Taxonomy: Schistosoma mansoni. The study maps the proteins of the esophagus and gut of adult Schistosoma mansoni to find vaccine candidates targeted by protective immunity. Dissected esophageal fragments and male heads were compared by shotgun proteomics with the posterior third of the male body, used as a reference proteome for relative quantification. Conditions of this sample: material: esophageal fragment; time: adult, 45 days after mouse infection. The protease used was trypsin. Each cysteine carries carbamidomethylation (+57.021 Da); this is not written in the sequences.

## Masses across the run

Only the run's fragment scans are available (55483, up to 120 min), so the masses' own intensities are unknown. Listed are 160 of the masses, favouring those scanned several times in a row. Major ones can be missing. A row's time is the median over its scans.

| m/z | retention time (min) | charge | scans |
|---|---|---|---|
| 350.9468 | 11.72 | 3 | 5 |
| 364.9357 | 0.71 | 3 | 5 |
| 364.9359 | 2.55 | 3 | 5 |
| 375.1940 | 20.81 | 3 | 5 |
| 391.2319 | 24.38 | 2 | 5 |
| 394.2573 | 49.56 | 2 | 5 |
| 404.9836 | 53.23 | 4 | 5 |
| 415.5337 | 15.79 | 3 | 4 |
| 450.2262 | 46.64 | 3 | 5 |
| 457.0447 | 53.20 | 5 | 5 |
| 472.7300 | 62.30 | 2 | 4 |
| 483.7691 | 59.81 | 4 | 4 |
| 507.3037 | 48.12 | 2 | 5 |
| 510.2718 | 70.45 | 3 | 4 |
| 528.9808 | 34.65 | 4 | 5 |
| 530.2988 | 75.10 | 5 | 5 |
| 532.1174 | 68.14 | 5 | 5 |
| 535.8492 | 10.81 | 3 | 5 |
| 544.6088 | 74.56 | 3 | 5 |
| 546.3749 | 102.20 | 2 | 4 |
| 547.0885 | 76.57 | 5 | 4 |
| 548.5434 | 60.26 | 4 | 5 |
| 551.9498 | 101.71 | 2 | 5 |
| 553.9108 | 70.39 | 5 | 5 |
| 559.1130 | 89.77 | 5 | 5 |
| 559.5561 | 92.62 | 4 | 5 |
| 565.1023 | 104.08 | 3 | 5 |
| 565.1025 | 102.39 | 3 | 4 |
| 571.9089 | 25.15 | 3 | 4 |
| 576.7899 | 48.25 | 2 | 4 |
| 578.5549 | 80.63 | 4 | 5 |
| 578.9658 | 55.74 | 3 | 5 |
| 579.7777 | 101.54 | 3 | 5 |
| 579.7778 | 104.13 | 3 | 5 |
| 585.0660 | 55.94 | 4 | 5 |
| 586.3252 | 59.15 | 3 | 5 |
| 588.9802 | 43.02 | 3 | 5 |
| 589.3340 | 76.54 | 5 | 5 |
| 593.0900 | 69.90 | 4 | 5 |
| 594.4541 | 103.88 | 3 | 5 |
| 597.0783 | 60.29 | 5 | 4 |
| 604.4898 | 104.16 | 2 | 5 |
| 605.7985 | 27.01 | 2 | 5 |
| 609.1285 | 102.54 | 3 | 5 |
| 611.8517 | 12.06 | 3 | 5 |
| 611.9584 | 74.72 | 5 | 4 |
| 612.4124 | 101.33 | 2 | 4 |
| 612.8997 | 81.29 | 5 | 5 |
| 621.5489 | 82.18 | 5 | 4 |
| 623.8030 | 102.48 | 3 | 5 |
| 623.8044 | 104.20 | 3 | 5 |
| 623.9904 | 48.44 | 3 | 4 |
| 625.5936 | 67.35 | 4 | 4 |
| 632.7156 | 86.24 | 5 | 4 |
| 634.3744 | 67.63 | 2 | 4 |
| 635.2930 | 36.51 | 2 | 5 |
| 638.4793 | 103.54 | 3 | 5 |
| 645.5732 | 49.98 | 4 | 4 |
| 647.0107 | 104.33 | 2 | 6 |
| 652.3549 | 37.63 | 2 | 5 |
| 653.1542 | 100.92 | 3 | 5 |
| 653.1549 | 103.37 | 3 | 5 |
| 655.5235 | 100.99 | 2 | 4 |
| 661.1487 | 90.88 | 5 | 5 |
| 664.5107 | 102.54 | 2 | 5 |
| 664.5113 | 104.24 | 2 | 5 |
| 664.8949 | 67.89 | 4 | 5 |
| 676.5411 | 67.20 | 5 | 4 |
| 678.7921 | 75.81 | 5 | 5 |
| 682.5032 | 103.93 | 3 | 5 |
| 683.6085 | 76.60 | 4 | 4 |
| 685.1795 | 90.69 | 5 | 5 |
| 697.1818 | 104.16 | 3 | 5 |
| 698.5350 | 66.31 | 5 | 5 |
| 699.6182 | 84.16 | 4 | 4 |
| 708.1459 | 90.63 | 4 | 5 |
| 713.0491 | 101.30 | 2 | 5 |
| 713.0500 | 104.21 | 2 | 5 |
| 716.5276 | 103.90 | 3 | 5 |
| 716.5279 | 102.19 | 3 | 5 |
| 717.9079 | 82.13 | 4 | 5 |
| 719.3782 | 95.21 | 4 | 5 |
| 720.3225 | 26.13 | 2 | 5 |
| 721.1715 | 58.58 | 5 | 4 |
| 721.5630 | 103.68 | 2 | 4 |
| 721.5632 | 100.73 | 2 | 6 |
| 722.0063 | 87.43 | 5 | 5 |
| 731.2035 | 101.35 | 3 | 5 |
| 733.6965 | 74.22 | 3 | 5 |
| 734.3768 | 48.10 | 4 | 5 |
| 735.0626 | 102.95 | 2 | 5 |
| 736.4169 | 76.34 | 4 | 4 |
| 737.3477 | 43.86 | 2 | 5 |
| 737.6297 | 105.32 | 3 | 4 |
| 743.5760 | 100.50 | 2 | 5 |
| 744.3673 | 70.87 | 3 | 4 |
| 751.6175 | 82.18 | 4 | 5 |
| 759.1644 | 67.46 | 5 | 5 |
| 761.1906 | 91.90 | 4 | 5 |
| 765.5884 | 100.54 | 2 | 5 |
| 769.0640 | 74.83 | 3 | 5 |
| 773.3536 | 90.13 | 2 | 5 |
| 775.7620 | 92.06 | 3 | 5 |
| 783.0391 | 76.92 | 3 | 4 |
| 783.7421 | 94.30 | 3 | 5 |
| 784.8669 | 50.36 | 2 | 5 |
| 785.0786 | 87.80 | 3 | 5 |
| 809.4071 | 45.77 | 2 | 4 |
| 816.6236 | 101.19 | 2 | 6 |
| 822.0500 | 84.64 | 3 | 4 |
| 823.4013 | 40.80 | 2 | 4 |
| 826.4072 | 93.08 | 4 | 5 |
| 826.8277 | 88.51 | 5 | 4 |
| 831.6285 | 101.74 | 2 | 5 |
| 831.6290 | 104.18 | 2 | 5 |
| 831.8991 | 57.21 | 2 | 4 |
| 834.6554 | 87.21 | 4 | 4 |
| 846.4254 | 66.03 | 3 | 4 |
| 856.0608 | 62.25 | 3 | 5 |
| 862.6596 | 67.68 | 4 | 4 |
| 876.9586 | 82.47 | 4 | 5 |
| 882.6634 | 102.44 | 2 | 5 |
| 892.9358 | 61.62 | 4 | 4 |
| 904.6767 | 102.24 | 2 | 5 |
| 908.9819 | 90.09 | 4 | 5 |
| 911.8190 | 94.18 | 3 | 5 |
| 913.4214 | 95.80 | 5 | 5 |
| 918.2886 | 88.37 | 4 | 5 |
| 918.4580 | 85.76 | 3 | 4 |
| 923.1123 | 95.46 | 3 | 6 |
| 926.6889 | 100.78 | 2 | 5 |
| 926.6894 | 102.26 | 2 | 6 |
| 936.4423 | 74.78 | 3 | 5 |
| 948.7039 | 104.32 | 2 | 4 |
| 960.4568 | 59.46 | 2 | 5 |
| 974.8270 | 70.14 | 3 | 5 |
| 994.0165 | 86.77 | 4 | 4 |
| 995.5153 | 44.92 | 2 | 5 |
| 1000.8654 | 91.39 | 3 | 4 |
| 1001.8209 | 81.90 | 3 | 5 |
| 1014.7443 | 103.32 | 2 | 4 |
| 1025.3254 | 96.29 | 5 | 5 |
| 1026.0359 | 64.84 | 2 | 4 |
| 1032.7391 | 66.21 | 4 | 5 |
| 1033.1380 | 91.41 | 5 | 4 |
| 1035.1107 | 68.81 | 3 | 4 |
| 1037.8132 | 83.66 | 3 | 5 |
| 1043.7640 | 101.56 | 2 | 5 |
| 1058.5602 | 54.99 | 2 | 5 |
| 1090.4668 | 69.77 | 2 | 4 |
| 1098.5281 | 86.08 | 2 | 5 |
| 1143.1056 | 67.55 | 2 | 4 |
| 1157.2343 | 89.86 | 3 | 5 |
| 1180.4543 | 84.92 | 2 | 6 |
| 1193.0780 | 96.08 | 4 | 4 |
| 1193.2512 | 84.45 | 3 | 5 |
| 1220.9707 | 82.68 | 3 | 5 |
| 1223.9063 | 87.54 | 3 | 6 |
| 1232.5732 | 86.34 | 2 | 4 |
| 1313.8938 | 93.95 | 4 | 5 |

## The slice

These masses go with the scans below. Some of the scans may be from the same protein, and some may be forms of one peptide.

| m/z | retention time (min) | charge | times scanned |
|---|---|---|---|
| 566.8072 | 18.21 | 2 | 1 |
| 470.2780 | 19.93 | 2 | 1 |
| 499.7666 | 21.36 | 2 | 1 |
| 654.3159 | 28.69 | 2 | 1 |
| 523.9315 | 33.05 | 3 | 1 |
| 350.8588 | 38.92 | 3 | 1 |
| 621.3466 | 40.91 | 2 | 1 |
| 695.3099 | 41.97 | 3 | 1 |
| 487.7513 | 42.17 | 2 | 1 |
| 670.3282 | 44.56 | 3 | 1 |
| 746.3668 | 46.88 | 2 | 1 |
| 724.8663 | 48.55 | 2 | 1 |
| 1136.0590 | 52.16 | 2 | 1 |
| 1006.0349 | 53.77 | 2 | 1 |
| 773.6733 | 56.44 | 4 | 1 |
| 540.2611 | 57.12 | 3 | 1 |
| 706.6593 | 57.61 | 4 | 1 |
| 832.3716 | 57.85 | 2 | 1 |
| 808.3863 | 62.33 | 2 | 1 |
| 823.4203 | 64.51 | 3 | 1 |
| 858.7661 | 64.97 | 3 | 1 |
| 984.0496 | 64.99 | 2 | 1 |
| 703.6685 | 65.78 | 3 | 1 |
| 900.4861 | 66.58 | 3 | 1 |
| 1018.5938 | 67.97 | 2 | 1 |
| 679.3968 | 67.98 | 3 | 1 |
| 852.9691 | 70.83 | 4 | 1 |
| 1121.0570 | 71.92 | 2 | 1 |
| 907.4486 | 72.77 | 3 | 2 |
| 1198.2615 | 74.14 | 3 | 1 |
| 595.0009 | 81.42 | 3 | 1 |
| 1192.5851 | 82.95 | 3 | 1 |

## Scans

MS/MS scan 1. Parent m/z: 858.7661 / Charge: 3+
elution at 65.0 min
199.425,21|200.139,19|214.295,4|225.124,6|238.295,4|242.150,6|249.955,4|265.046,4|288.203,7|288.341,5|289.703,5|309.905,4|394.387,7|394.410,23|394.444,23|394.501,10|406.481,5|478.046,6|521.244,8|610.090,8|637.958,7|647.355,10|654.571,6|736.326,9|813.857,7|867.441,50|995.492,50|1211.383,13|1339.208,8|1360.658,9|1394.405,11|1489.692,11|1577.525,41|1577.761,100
Assignments:
288.20 y2 +LR
647.36 y5 +MVE
867.44 y7 +GY
995.49 y8 +Q
242.15 b2 +IQ
225.12 b2-NH3
Best hit: IQWRPPISNDGDSIQGYMVELR, 60%; else other, 40%
Protein: Titin (A0A5K4F423), if the peptide is right

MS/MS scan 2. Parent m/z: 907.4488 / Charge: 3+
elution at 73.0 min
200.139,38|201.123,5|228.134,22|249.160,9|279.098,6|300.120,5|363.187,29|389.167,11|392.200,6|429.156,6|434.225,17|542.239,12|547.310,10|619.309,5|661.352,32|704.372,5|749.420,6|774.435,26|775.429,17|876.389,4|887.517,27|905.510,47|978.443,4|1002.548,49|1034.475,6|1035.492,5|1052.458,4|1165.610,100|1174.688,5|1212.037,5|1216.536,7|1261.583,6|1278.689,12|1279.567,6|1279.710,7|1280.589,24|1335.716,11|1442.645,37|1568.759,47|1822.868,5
Assignments:
363.19 y3 +SEK
434.23 y4 +A
547.31 y5 +L
661.35 y6 +N
774.44 y7 +I
887.52 y8 +I
1002.55 y9 +D
1165.61 y10 +Y
1278.69 y11 +I
228.13 b2 +NL
704.37 b6
1442.65 b14
1261.58 b13-H2O
200.14 a2
279.10 int YD
Best hit: NLPIHEASDGSTGYIYDIINLASEK, 99%
Protein: Titin (A0A5K4F423)
Likely also present: STEAIEDVPCGNICGLVGVDQFIVK/3 at m/z 907.45, with b4 389.17, y6 749.42, y8 905.51, y11 1174.69

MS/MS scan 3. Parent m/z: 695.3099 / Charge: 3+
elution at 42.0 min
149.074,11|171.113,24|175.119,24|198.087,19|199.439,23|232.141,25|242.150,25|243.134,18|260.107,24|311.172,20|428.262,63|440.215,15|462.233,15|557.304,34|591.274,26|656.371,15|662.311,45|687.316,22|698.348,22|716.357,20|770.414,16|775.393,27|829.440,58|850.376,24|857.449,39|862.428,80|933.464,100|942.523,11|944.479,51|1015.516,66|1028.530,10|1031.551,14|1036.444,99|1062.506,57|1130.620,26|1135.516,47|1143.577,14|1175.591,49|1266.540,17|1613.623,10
Assignments:
175.12 y1 +R
687.32 y6
850.38 y7 +Y
1036.44 y9 +GE
1135.52 y10 +V
171.11 b2 +VA
242.15 b3 +A
Best hit: VAAENADFMVGEYSNSSHR, 90%
Protein: Titin (A0A5K4F423)

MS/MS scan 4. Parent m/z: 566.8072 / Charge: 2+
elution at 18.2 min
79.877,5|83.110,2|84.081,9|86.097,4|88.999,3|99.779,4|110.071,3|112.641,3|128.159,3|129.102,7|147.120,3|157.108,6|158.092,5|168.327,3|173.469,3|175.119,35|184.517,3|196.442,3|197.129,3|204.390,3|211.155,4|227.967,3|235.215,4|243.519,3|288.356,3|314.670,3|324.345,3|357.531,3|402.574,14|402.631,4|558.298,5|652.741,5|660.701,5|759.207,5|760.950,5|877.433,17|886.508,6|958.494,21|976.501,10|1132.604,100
Assignments:
175.12 y1 +R
877.43 y9
976.50 y10 +V
958.49 b10
157.11 y1-H2O
158.09 y1-NH3
558.30 precursor-NH3^2
1132.60 precursor
86.10 Imm-L/I
Best hit: RVIAASTSGDR, 75%; else other, 25%
Protein: Titin (A0A5K4F423), if the peptide is right

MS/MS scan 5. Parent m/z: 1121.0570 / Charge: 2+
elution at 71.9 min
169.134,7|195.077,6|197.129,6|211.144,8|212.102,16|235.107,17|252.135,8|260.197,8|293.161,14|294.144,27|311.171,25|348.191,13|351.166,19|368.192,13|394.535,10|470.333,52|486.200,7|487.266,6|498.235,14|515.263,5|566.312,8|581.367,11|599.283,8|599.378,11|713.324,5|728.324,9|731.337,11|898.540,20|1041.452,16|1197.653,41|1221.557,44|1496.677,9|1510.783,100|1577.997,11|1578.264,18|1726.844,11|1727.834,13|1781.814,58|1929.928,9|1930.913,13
Assignments:
260.20 y2 +LK
470.33 y4 +PI
599.38 y5 +E
898.54 y7 +WI
1197.65 y10 +PSD
1510.78 y13 +PSE
1726.84 y15 +SE
212.10 b2 +NP
311.17 b3 +V
368.19 b4 +G
515.26 b5 +F
731.34 b7 +SE
581.37 y5-H2O
195.08 b2-NH3
293.16 b3-H2O
294.14 b3-NH3
351.17 b4-NH3
498.24 b5-NH3
713.32 b7-H2O
487.27 a5
169.13 int PV-CO
197.13 int PV
211.14 int PI
486.20 int PSDW
599.28 int PSDWI
728.32 int PSDWIE
1727.83 y15 isotope
Best hit: NPVGFSEPSEPSDWIEPILK, 99%
Protein: Titin (A0A5K4F423)
Likely also present: YAIIPSTFQPNEEADFMLR/2 at m/z 1121.54, with b2 235.11, b3 348.19, y4 566.31, y10 1221.56, y12 1496.68, y15 1781.81

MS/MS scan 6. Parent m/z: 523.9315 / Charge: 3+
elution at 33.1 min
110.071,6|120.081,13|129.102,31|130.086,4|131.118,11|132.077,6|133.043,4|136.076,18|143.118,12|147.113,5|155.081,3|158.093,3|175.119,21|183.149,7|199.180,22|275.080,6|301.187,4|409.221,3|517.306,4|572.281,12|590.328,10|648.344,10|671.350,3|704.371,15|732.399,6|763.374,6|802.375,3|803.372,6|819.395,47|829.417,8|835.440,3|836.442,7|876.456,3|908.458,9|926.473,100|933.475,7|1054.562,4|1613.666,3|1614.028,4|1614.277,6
Assignments:
175.12 y1 +R
409.22 y3 +SF
572.28 y4 +Y
671.35 y5 +V
829.42 y7 +GT
926.47 y8 +P
1054.56 y9 +K
158.09 y1-NH3
908.46 y8-H2O
155.08 int PG
275.08 int NC
120.08 Imm-F
133.04 Imm-C(cam)
136.08 Imm-Y
Best hit: IQNCKPGTVYSFR, 99%
Protein: Titin (A0A5K4F423)

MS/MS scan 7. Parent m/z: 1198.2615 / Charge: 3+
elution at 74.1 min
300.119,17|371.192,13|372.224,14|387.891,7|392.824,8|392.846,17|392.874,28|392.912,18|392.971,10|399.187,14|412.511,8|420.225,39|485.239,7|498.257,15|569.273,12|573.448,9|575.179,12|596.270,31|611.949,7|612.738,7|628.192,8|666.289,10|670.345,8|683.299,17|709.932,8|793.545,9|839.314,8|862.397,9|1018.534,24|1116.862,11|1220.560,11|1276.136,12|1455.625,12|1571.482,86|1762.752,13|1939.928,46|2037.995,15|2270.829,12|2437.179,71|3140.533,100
Assignments:
420.23 y3 +WSK
1018.53 y9
1939.93 y16
2437.18 y21
371.19 b3 +QLE
485.24 b4 +N
596.27 b5-NH3
683.30 b6-NH3
300.12 int PSD
399.19 int PSDV
498.26 int PSDVV
Best hit: QLENQSITELPSDVVFECELSRPGMTLVWSK, 60%; else other, 40%
Protein: Titin (A0A5K4F423), if the peptide is right

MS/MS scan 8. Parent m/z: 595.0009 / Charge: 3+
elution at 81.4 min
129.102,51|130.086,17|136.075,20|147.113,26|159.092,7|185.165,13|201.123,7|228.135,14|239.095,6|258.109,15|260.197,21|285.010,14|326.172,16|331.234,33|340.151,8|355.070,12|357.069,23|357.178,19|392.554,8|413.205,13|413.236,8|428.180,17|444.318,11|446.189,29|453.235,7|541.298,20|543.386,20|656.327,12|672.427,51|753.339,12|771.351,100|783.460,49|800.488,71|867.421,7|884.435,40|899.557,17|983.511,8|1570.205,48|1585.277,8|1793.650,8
Assignments:
147.11 y1 +K
260.20 y2 +L
331.23 y3 +A
444.32 y4 +I
543.39 y5 +V
672.43 y6 +E
800.49 y7 +Q
899.56 y8 +V
446.19 b4
656.33 b6 +PL
771.35 b7 +D
884.44 b8 +I
983.51 b9 +V
129.10 y1-H2O
130.09 y1-NH3
783.46 y7-NH3
428.18 b4-H2O
753.34 b7-H2O
228.14 int VQ
258.11 int QE
326.17 int PLD
357.18 int VQE
413.21 int SPLD
413.24 int EVIA
Best hit: DDKSPLDIVQEVIALK, 99%
Protein: Titin (A0A5K4F423)

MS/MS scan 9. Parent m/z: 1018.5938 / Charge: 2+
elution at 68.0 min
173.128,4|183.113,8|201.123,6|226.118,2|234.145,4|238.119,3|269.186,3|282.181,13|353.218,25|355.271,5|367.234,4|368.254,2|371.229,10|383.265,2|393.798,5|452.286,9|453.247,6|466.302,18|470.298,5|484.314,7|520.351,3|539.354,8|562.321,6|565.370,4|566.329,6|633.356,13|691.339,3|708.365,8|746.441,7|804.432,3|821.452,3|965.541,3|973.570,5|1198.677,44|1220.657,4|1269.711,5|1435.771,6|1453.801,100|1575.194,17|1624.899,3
Assignments:
234.15 y2 +SK
562.32 y5 +TNL
633.36 y6 +A
746.44 y7 +I
973.57 y9 +NL
1198.68 y11 +PQ
1269.71 y12 +A
1453.80 y14 +PS
201.12 b2 +VT
470.30 b5 +VLG
183.11 b2-H2O
282.18 b3-H2O
452.29 b5-H2O
565.37 b6-H2O
173.13 a2
226.12 int PQ
371.23 int TVLG
383.27 int VLGL
453.25 int PQNL
566.33 int PQNLI
Best hit: VTVLGLPSAPQNLIATNLSK, 99%
Protein: Titin (A0A5K4F423)

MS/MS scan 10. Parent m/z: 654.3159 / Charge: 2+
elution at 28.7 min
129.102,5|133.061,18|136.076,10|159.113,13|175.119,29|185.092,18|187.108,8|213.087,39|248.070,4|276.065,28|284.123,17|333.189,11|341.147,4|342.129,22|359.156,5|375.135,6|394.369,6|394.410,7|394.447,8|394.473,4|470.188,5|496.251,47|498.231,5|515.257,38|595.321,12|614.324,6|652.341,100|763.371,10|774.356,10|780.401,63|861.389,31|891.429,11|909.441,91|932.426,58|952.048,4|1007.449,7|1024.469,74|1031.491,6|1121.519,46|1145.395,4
Assignments:
175.12 y1 +R
333.19 y3 +SA
496.25 y4 +Y
595.32 y5 +V
652.34 y6 +G
780.40 y7 +Q
909.44 y8 +E
1024.47 y9 +D
1121.52 y10 +P
187.11 b2 +VS
763.37 y7-NH3
891.43 y8-H2O
1007.45 y9-NH3
159.11 a2
185.09 int SP
213.09 int PD
342.13 int PDE
470.19 int PDEQ
136.08 Imm-Y
Best hit: VSPDEQGVYSAR, 99%
Protein: Titin (A0A5K4F423)
Likely also present: DCVASCVPQDR/2 at m/z 653.78, with b2 276.07, b3 375.14, y4 515.26, y5 614.32, y6 774.36, y7 861.39, y8 932.43, y9 1031.49

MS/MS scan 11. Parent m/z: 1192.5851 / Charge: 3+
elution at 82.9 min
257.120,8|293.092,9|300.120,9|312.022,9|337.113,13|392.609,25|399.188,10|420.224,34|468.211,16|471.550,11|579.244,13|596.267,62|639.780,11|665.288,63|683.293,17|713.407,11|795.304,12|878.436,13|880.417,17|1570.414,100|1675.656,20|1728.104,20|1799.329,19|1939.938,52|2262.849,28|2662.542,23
Assignments:
420.22 y3 +WSK
1939.94 y16
468.21 b4
596.27 b5 +Q
683.29 b6 +S
579.24 b5-NH3
665.29 b6-H2O
300.12 int PSD
399.19 int PSDV
Best hit: (pyro)-QLENQSITELPSDVVFECELSRPGMTLVWSK, 60%; else other, 40%
Protein: Titin (A0A5K4F423), if the peptide is right

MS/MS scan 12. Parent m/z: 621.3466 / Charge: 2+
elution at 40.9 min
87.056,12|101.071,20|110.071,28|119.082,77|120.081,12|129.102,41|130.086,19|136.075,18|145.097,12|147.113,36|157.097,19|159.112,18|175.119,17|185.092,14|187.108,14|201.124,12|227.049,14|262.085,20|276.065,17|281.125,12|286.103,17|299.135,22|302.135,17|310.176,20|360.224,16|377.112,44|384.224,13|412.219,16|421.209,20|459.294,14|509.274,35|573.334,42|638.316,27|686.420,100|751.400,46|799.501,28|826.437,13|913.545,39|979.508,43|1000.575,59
Assignments:
147.11 y1 +K
360.22 y3 +NV
459.29 y4 +V
573.33 y5 +N
686.42 y6 +I
799.50 y7 +I
913.55 y8 +N
1000.58 y9 +S
129.10 y1-H2O
130.09 y1-NH3
281.13 int PSN-H2O
299.14 int PSN
412.22 int PSNI
87.06 Imm-N
Best hit: GSPSNIINVNVK, 99%
Protein: Titin (A0A5K4F423)
Likely also present: TCDLLEAQYK/2 at m/z 620.80, with b2 262.09, y2 310.18, b3 377.11, y4 509.27, y5 638.32, y6 751.40, y8 979.51

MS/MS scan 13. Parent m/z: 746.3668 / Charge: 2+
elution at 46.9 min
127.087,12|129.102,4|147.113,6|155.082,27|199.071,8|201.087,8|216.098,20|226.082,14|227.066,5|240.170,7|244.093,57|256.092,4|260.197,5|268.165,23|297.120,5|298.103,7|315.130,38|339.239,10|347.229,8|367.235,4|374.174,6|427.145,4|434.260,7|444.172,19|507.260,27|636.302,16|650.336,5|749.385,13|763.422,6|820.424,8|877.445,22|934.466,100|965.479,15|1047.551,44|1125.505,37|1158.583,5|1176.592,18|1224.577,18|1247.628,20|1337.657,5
Assignments:
147.11 y1 +K
260.20 y2 +L
347.23 y3 +S
434.26 y4 +S
650.34 y6 +TD
763.42 y7 +L
965.48 y9 +SD
1125.51 y10 +C
1224.58 y11 +V
1337.66 y12 +L
155.08 b2 +GP
268.17 b3 +L
367.24 b4 +V
129.10 y1-H2O
127.09 a2
240.17 a3
339.24 a4
Best hit: GPLVCSDLTDSSLK, 90%
Protein: Titin (A0A5K4F423)
Likely also present: NEAEIGGALECSLK/2 at m/z 745.86, with b2 244.09, b3 315.13, b4 444.17, y4 507.26, y5 636.30, y6 749.39, y7 820.42, y8 877.45, y9 934.47, y10 1047.55, y11 1176.59, y12 1247.63

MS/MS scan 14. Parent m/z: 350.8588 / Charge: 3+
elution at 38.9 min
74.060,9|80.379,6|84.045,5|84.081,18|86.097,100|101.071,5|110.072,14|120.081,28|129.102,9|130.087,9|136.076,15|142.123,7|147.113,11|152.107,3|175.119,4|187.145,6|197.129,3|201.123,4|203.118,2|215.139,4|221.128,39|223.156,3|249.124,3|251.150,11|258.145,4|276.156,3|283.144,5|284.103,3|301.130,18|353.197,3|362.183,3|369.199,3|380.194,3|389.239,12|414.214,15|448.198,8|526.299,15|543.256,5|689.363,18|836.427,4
Assignments:
147.11 y1 +K
74.06 y1^2
276.16 y2 +E
389.24 y3 +L
526.30 y4 +H
689.36 y5 +Y
836.43 y6 +F
215.14 b2 +LT
129.10 y1-H2O
130.09 y1-NH3
258.15 y2-H2O
197.13 b2-H2O
187.15 a2
221.13 int TF-CO
223.16 int HL-CO
249.12 int TF
251.15 int HL
301.13 int YH
362.18 int HLE-H2O
380.19 int HLE
414.21 int YHL
448.20 int FYH
543.26 int YHLE
84.05 Imm-E-H2O
84.08 Imm-K-NH3
86.10 Imm-L/I
110.07 Imm-H
120.08 Imm-F
136.08 Imm-Y
Best hit: LTFYHLEK, 99%
Protein: Titin (A0A5K4F423)

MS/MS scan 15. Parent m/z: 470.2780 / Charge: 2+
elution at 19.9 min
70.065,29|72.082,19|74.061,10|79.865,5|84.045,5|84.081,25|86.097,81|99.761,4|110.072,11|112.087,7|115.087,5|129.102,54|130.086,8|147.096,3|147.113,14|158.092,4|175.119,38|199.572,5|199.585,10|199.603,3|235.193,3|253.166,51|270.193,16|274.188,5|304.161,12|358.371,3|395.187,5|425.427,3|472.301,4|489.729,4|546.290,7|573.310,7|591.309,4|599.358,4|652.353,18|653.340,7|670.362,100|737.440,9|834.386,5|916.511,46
Assignments:
175.12 y1 +R
573.31 y5
670.36 y6 +P
270.19 b2 +LR
652.35 b6
158.09 y1-NH3
653.34 y6-NH3
253.17 b2-NH3
70.07 Imm-P
86.10 Imm-L/I
112.09 Imm-R-NH3
Best hit: LRPGNNLR, 75%; else other, 25%
Protein: Titin (A0A5K4F423), if the peptide is right

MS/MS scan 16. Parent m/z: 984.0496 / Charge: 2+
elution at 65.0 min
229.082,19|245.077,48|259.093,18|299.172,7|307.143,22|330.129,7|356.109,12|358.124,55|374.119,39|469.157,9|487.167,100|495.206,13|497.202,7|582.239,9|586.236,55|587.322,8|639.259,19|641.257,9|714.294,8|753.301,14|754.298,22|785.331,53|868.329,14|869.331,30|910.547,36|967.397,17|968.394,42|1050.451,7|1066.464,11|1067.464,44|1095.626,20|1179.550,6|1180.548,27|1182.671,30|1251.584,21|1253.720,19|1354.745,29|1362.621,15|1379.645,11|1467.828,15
Assignments:
587.32 y6
910.55 y9 +PLL
1095.63 y11 +GQ
1354.75 y14 +TAS
1467.83 y15 +L
Best hit: ASVELLTASGQPLLGNALGR, 90%
Protein: Titin (A0A5K4F423)

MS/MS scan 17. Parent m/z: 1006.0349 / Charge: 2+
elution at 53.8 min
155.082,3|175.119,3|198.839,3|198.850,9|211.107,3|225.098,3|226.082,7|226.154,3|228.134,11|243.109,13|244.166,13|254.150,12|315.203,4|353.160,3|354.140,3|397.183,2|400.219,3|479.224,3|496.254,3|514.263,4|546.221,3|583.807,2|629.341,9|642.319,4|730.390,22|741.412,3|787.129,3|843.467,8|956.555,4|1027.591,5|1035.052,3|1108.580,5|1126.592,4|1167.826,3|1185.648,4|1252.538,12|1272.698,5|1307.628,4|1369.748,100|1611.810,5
Assignments:
244.17 y2 +PK
315.20 y3 +A
629.34 y5 +WQ
730.39 y6 +T
843.47 y7 +L
956.56 y8 +L
1027.59 y9 +A
1185.65 y11 +GT
1272.70 y12 +S
1369.75 y13 +P
400.22 b4
514.26 b5 +N
642.32 b6 +Q
226.15 y2-H2O
155.08 b2-H2O
254.15 b3-H2O
496.25 b5-H2O
228.13 int VQ
243.11 int QN
Best hit: ATVQNQPSGTALLTWQAPK, 99%
Protein: Titin (A0A5K4F423)

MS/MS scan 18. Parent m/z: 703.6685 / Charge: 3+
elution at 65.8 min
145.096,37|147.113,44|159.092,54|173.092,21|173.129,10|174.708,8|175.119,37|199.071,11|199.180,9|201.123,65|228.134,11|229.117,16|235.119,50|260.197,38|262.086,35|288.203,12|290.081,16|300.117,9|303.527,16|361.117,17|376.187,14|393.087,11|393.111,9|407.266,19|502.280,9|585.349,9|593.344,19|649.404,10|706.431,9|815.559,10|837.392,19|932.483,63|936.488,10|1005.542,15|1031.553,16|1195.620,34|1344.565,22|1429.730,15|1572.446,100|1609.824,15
Assignments:
147.11 y1 +K
260.20 y2 +I
407.27 y3 +F
593.34 y4 +W
706.43 y5 +I
1195.62 y9
1429.73 y11 +PH
173.09 b2 +AT
145.10 a2
361.12 int CEA
159.09 Imm-W
Best hit: ATCEAFPHCESIIWFIK, 99%
Protein: Titin (A0A5K4F423)

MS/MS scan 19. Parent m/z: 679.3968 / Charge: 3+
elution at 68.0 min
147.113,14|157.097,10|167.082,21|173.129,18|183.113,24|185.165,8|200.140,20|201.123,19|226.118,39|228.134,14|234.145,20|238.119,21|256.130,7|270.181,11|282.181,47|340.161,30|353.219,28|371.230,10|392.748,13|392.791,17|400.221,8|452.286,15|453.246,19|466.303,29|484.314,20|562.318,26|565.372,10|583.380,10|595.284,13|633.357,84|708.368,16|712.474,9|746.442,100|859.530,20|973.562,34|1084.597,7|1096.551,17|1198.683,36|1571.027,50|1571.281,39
Same neutral mass as scan 9, in a different charge state and at about the same time. Recurring here: that scan's b2, y2, y5, y6, y7, y9 and y11.
Assignments:
147.11 y1 +K
234.15 y2 +S
562.32 y5 +TNL
633.36 y6 +A
746.44 y7 +I
859.53 y8 +L
973.56 y9 +N
1198.68 y11 +PQ
201.12 b2 +VT
583.38 b6
1084.60 y10-NH3
183.11 b2-H2O
282.18 b3-H2O
452.29 b5-H2O
565.37 b6-H2O
173.13 a2
200.14 int NL-CO
226.12 int PQ
228.13 int NL
238.12 int PSA-H2O
256.13 int PSA
270.18 int VLG
340.16 int PQN
371.23 int TVLG
400.22 int IATN
453.25 int PQNL
595.28 int PSAPQN
Best hit: VTVLGLPSAPQNLIATNLSK, 99%
Protein: Titin (A0A5K4F423)

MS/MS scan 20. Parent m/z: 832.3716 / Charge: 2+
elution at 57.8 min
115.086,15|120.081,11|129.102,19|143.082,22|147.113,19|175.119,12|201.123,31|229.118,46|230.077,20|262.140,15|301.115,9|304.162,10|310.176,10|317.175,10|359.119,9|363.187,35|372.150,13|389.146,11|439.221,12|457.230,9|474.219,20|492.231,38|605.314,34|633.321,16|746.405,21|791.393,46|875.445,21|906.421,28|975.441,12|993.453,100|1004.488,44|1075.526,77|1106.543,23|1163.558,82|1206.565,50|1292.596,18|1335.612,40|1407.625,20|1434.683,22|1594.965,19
Assignments:
147.11 y1 +K
262.14 y2 +D
363.19 y3 +T
492.23 y4 +E
605.31 y5 +L
791.39 y6 +W
906.42 y7 +D
993.45 y8 +S
1106.54 y9 +L
1163.56 y10 +G
1292.60 y11 +E
1407.63 y12 +D
143.08 b2 +AA
372.15 b4 +ND
129.10 y1-H2O
474.22 y4-H2O
975.44 y8-H2O
115.09 a2
201.12 int LS
230.08 int ND
301.12 int AND
359.12 int NDE
389.15 int SDW
Best hit: AANDEGLSDWLETDK, 90%
Protein: Titin (A0A5K4F423)
Likely also present: EVVEMAEELTVEER/2 at m/z 831.90, with y1 175.12, b2 229.12, y2 304.16, b4 457.23, y5 633.32, y6 746.41, y7 875.45, y8 1004.49, y9 1075.53, y10 1206.57, y11 1335.61, y12 1434.68

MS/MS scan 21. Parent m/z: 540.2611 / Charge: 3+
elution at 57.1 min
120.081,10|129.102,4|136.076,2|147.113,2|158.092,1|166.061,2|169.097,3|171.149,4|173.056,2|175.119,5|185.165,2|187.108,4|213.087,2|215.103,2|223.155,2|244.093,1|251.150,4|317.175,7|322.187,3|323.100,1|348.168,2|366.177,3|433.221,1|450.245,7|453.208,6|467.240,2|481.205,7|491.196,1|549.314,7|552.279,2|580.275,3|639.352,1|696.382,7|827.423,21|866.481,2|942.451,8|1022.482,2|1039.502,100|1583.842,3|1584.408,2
Assignments:
175.12 y1 +R
322.19 y2 +F
450.25 y3 +Q
549.31 y4 +V
696.38 y5 +F
827.42 y6 +M
942.45 y7 +D
1039.50 y8 +P
215.10 b2 +VD
580.28 b5 +DLH
158.09 y1-NH3
433.22 y3-NH3
1022.48 y8-NH3
187.11 a2
552.28 a5
213.09 int PD
223.16 int LH-CO
251.15 int LH
366.18 int DLH
481.21 int DDLH
491.20 int PDMF
120.08 Imm-F
Best hit: VDDLHPDMFVQFR, 99%
Protein: Titin (A0A5K4F423)

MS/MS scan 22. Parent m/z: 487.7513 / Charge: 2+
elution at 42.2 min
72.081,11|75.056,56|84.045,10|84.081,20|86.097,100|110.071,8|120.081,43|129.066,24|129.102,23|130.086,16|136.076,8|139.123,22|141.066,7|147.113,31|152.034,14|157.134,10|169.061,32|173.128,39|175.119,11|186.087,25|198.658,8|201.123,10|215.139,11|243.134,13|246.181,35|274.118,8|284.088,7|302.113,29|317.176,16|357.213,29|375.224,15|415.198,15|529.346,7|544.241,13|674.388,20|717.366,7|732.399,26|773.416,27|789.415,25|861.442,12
Assignments:
147.11 y1 +K
246.18 y2 +V
375.22 y3 +E
674.39 y5 +WI
789.42 y6 +D
186.09 b2 +GQ
129.10 y1-H2O
130.09 y1-NH3
357.21 y3-H2O
169.06 b2-NH3
284.09 b3-NH3
215.14 int IE-CO
243.13 int IE
274.12 int DW-CO
302.11 int DW
415.20 int DWI
544.24 int DWIE
72.08 Imm-V
84.05 Imm-E-H2O
84.08 Imm-K-NH3
86.10 Imm-L/I
Best hit: GQDWIEVK, 99%
Protein: Titin (A0A5K4F423)

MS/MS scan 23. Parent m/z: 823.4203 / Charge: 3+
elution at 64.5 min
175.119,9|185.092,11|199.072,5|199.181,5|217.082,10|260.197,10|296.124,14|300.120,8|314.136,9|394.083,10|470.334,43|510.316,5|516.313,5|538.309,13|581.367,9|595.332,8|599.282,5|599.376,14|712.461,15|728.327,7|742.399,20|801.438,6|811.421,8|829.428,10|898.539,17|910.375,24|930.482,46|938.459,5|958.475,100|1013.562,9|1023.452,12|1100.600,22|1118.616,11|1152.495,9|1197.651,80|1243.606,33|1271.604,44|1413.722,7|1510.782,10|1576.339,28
Relative to scan 5, the neutral mass is about 227.14 Da heavier. Shared peaks include scan 5's y2, y4, y5, y7, y10 and y13. Moved by the same mass: that scan's b3 to 538.31 (b5 here), b4 to 595.33 (b6 here), b5 to 742.40 (b7 here), b7 to 958.48 (b9 here).
Assignments:
260.20 y2 +LK
470.33 y4 +PI
599.38 y5 +E
712.46 y6 +I
898.54 y7 +W
1013.56 y8 +D
1100.60 y9 +S
1197.65 y10 +P
1413.72 y12 +SE
1510.78 y13 +P
538.31 b5
595.33 b6 +G
742.40 b7 +F
829.43 b8 +S
958.48 b9 +E
1271.60 b12 +PSE
581.37 y5-H2O
811.42 b8-H2O
510.32 a5
801.44 a8
930.48 a9
1243.61 a12
185.09 int PS
199.07 int SE-H2O
217.08 int SE
296.12 int SEP-H2O
300.12 int PSD
314.14 int SEP
599.28 int PSDWI
728.33 int PSDWIE
Best hit: ARNPVGFSEPSEPSDWIEPILK, 99%
Protein: Titin (A0A5K4F423)

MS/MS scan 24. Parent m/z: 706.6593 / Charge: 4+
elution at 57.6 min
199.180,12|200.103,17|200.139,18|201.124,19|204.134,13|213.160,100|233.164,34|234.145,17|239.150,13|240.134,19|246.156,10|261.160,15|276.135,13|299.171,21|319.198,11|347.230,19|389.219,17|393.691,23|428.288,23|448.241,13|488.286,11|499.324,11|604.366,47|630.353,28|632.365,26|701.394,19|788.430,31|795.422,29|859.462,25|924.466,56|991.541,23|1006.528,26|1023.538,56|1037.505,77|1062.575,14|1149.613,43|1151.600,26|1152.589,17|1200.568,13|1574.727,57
Assignments:
234.15 y2 +SK
347.23 y3 +L
604.37 y6 +SGI
991.54 y10
1062.58 y11 +A
1149.61 y12 +S
213.16 b2 +VI
499.32 y5-H2O
630.35 y13-H2O^2
299.17 int VAQ
Best hit: VIVAQKPILNLELDKSASSNVSGILSK, 90%
Protein: Titin (A0A5K4F423)
Likely also present: LFQVEYAIEATK/2 at m/z 706.38, with b2 261.16, y3 319.20, b3 389.22, y4 448.24, b4 488.29, y6 632.37, y7 795.42, y8 924.47, y9 1023.54, y10 1151.60

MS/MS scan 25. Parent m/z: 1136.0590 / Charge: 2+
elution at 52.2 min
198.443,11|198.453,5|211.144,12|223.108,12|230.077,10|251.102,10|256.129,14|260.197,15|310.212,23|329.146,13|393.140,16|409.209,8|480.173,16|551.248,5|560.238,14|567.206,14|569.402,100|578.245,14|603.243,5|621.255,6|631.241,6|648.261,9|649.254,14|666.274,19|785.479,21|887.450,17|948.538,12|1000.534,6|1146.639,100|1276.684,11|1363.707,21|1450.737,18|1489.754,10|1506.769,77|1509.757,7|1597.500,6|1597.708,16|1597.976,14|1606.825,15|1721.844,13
Assignments:
260.20 y2 +IK
569.40 y5 +PLV
785.48 y7 +SE
948.54 y8 +Y
1146.64 y10 +PT
1506.77 y14
551.25 b5
666.27 b6 +D
1489.75 y14-NH3
256.13 b3-H2O
648.26 b6-H2O
211.14 int PL
223.11 int SY-CO
230.08 int ND
251.10 int SY
310.21 int PLV
329.15 int NDV
393.14 int YND
480.17 int SYND
578.25 int PTYSE
Best hit: VSSYNDVGSSEPTYSEPLVIK, 90%
Protein: Titin (A0A5K4F423)

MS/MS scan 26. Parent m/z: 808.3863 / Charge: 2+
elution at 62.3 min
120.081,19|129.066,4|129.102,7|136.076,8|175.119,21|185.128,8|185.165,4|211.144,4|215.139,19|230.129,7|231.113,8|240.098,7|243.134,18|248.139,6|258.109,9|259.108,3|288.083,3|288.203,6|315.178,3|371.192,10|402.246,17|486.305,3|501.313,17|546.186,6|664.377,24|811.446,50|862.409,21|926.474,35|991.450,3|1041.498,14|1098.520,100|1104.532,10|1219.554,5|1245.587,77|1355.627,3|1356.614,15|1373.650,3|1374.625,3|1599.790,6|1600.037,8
Assignments:
175.12 y1 +R
288.20 y2 +L
402.25 y3 +N
501.31 y4 +V
664.38 y5 +Y
811.45 y6 +F
926.47 y7 +D
1041.50 y8 +D
1098.52 y9 +G
1245.59 y10 +F
1373.65 y11 +Q
243.13 b2 +IE
371.19 b3 +Q
1355.63 y11-H2O
1356.61 y11-NH3
215.14 a2
240.10 int EQ-H2O
258.11 int EQ
288.08 int GDD
120.08 Imm-F
136.08 Imm-Y
Best hit: IEQFGDDFYVNLR, 90%
Protein: Titin (A0A5K4F423)

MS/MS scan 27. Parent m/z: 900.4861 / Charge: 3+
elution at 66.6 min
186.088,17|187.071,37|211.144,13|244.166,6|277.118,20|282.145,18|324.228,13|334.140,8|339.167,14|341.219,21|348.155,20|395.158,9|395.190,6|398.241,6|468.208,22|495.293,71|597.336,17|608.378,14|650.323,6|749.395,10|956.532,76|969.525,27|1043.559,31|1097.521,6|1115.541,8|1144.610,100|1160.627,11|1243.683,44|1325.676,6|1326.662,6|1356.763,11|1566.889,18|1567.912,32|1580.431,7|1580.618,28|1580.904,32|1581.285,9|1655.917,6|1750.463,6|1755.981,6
Assignments:
244.17 y2 +PK
341.22 y3 +P
398.24 y4 +G
495.29 y5 +P
608.38 y6 +L
956.53 y9 +PHN
1043.56 y10 +S
1144.61 y11 +T
1243.68 y12 +V
1356.76 y13 +L
1566.89 y15 +PL
186.09 b2 +QG
282.15 b3-NH3
339.17 b4-NH3
468.21 b5-NH3
1115.54 b11-H2O
1325.68 b13-H2O
1326.66 b13-NH3
187.07 int GE
211.14 int PL
277.12 int EF
324.23 int PLL
334.14 int GEF
348.16 int FEA
Best hit: QGIGEFEAITSPLLVTSPHNLPGPPK, 90%
Protein: Titin (A0A5K4F423)

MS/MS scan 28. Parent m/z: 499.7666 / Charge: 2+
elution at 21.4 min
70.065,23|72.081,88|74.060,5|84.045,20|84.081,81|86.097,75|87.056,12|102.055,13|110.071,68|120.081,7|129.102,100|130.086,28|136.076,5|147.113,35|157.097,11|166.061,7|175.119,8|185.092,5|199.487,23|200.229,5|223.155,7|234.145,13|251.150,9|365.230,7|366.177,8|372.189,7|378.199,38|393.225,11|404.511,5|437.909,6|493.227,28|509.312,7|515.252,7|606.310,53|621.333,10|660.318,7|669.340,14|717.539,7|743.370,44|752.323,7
Assignments:
147.11 y1 +K
234.15 y2 +S
378.20 y4 +SG
493.23 y5 +D
606.31 y6 +I
743.37 y7 +H
372.19 y7^2
157.10 b2 +VG
393.23 b4 +VH
621.33 b6 +ID
130.09 y1-NH3
129.10 a2
365.23 a4
223.16 int HI-CO
251.15 int HI
366.18 int HID
72.08 Imm-V
84.08 Imm-K-NH3
86.10 Imm-L/I
110.07 Imm-H
Best hit: VGVHIDSGSK, 99%
Protein: Titin (A0A5K4F423)

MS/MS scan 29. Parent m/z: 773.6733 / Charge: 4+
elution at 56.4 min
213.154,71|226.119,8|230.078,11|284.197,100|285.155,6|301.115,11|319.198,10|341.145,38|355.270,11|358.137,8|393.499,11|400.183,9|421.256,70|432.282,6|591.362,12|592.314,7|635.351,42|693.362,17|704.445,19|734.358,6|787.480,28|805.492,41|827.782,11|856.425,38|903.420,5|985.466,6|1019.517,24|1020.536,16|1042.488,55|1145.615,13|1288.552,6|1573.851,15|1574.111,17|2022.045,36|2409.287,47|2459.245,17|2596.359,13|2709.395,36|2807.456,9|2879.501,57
Assignments:
421.26 y3 +FVR
635.35 y5 +VD
1019.52 y9
2409.29 y22
2709.40 y25 +NDA
2879.50 y27 +AV
284.20 b3 +VIA
2022.05 y18-NH3
230.08 int ND
285.16 int AVN
301.12 int NDA
358.14 int NDAG
400.18 int AVND
Best hit: VIAVNDAGLSLPSEPSRPIRPATDVDFVR, 90%
Protein: Titin (A0A5K4F423)
Likely also present: LIIHNITPQDMGEYTCIATK/3 at m/z 773.39, with y3 319.20, y4 432.28, b5 591.36, y5 592.31, y6 693.36, b6 704.45, b7 805.49, y7 856.43, y8 985.47, y9 1042.49, y11 1288.55

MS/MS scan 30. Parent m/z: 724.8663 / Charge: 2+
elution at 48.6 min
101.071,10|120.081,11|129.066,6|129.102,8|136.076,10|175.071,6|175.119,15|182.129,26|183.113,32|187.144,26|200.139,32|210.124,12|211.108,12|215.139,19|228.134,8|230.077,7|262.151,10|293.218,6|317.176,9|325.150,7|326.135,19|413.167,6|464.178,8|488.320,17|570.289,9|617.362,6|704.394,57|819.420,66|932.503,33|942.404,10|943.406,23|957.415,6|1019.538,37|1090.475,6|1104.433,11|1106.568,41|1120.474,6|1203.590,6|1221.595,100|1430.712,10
Assignments:
175.12 y1 +R
262.15 y2 +S
488.32 y4 +LL
617.36 y5 +E
704.39 y6 +S
819.42 y7 +D
932.50 y8 +L
1019.54 y9 +S
1106.57 y10 +S
1221.60 y11 +D
228.13 b2 +QV
1203.59 y11-H2O
210.12 b2-H2O
211.11 b2-NH3
325.15 b3-H2O
326.14 b3-NH3
413.17 b4-NH3
943.41 b9-H2O
101.07 a1
200.14 a2
175.07 int SS
Best hit: QVDSSLDSELLSR, 99%
Protein: Titin (A0A5K4F423)

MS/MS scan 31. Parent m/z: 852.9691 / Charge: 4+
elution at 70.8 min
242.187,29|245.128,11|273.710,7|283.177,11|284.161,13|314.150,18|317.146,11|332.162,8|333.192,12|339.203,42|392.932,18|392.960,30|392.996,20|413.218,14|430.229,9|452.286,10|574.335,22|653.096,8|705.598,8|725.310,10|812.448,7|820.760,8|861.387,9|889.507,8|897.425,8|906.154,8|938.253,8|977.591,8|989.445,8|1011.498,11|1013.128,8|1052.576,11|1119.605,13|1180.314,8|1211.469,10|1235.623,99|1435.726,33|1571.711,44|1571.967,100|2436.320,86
Assignments:
333.19 y2 +WK
574.34 y5 +GLA
889.51 y8 +TTI
1119.61 y10 +TE
2436.32 y22
430.23 b4
284.16 b3-H2O
1052.58 b10-H2O
283.18 int PGK
314.15 int PFS-H2O
317.15 int STQ
332.16 int PFS
339.20 int QLP
Best hit: ISTQLPFSVPGKPSRPEIQNITETTIGLAWK, 60%; else other, 40%
Protein: Titin (A0A5K4F423), if the peptide is right

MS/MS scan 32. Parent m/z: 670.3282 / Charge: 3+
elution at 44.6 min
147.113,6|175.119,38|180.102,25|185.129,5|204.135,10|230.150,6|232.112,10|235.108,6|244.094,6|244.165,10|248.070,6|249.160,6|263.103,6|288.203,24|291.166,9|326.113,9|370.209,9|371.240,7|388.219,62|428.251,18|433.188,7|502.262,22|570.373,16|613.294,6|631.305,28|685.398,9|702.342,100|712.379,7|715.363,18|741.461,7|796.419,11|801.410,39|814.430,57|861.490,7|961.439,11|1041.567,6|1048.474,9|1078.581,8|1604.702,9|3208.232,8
Assignments:
147.11 y1 +K
204.14 y2 +G
291.17 y3 +S
388.22 y4 +P
502.26 y5 +N
631.31 y6 +E
702.34 y7 +A
801.41 y8 +V
961.44 y9 +C
1048.47 y10 +S
230.15 b2 +TK
715.36 b7
814.43 b8 +V
370.21 y4-H2O
613.29 y6-H2O
796.42 b8-H2O
235.11 int FS
244.09 int EN
248.07 int SC
Best hit: TKLEDAGVFSCVAENPSGK, 99%
Protein: Titin (A0A5K4F423)

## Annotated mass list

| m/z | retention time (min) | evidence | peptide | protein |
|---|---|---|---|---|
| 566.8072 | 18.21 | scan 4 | RVIAASTSGDR (uncertain) | Titin (A0A5K4F423), if the peptide is right |
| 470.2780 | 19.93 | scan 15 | LRPGNNLR (uncertain) | Titin (A0A5K4F423), if the peptide is right |
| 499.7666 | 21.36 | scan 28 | VGVHIDSGSK | Titin (A0A5K4F423) |
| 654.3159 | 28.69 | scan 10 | VSPDEQGVYSAR | Titin (A0A5K4F423) |
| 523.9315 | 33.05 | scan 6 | IQNCKPGTVYSFR | Titin (A0A5K4F423) |
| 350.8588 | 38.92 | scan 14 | LTFYHLEK | Titin (A0A5K4F423) |
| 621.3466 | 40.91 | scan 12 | GSPSNIINVNVK | Titin (A0A5K4F423) |
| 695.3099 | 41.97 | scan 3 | VAAENADFMVGEYSNSSHR | Titin (A0A5K4F423) |
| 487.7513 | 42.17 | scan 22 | GQDWIEVK | Titin (A0A5K4F423) |
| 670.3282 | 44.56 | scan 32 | TKLEDAGVFSCVAENPSGK | Titin (A0A5K4F423) |
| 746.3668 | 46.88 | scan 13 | GPLVCSDLTDSSLK | Titin (A0A5K4F423) |
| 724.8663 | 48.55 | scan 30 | QVDSSLDSELLSR | Titin (A0A5K4F423) |
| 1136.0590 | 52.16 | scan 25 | VSSYNDVGSSEPTYSEPLVIK | Titin (A0A5K4F423) |
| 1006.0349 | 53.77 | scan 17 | ATVQNQPSGTALLTWQAPK | Titin (A0A5K4F423) |
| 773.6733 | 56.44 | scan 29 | VIAVNDAGLSLPSEPSRPIRPATDVDFVR | Titin (A0A5K4F423) |
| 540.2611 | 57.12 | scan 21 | VDDLHPDMFVQFR | Titin (A0A5K4F423) |
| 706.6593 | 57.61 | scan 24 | VIVAQKPILNLELDKSASSNVSGILSK | Titin (A0A5K4F423) |
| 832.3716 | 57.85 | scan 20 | AANDEGLSDWLETDK | Titin (A0A5K4F423) |
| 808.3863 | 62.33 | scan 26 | IEQFGDDFYVNLR | Titin (A0A5K4F423) |
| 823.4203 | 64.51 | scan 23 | ARNPVGFSEPSEPSDWIEPILK | Titin (A0A5K4F423) |
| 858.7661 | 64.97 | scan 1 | IQWRPPISNDGDSIQGYMVELR (uncertain) | Titin (A0A5K4F423), if the peptide is right |
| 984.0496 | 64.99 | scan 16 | ASVELLTASGQPLLGNALGR | Titin (A0A5K4F423) |
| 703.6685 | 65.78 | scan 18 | ATCEAFPHCESIIWFIK | Titin (A0A5K4F423) |
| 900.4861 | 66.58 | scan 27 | QGIGEFEAITSPLLVTSPHNLPGPPK | Titin (A0A5K4F423) |
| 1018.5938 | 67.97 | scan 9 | VTVLGLPSAPQNLIATNLSK | Titin (A0A5K4F423) |
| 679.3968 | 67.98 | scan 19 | VTVLGLPSAPQNLIATNLSK | Titin (A0A5K4F423) |
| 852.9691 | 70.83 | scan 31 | ISTQLPFSVPGKPSRPEIQNITETTIGLAWK (uncertain) | Titin (A0A5K4F423), if the peptide is right |
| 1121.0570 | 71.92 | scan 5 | NPVGFSEPSEPSDWIEPILK | Titin (A0A5K4F423) |
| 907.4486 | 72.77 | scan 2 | NLPIHEASDGSTGYIYDIINLASEK | Titin (A0A5K4F423) |
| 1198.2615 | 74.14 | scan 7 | QLENQSITELPSDVVFECELSRPGMTLVWSK (uncertain) | Titin (A0A5K4F423), if the peptide is right |
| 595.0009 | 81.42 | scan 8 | DDKSPLDIVQEVIALK | Titin (A0A5K4F423) |
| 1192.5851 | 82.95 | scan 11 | (pyro)-QLENQSITELPSDVVFECELSRPGMTLVWSK (uncertain) | Titin (A0A5K4F423), if the peptide is right |

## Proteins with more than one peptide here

- Scans 2, 3, 5, 6, 8, 9, 10, 12, 13, 14, 16, 17, 18, 19, 20, 21, 22, 23, 24, 25, 26, 27, 28, 29, 30 and 32: 25 peptides of Titin (A0A5K4F423). These scans cover residues 2247-2266, 2313-2337, 2349-2374, 2453-2464, 2545-2573, 2637-2648, 2772-2790, 2897-2904, 2948-2966, 3142-3160, 3167-3193, 3209-3225, 3228-3240, 3311-3318, 3372-3384, 3480-3492, 3495-3516, 3538-3553, 3587-3616, 3619-3631, 3754-3774, 3785-3798 and 3858-3872 of its 8564 residues. Scans 1, 4, 7, 11, 15 and 31 may belong here too.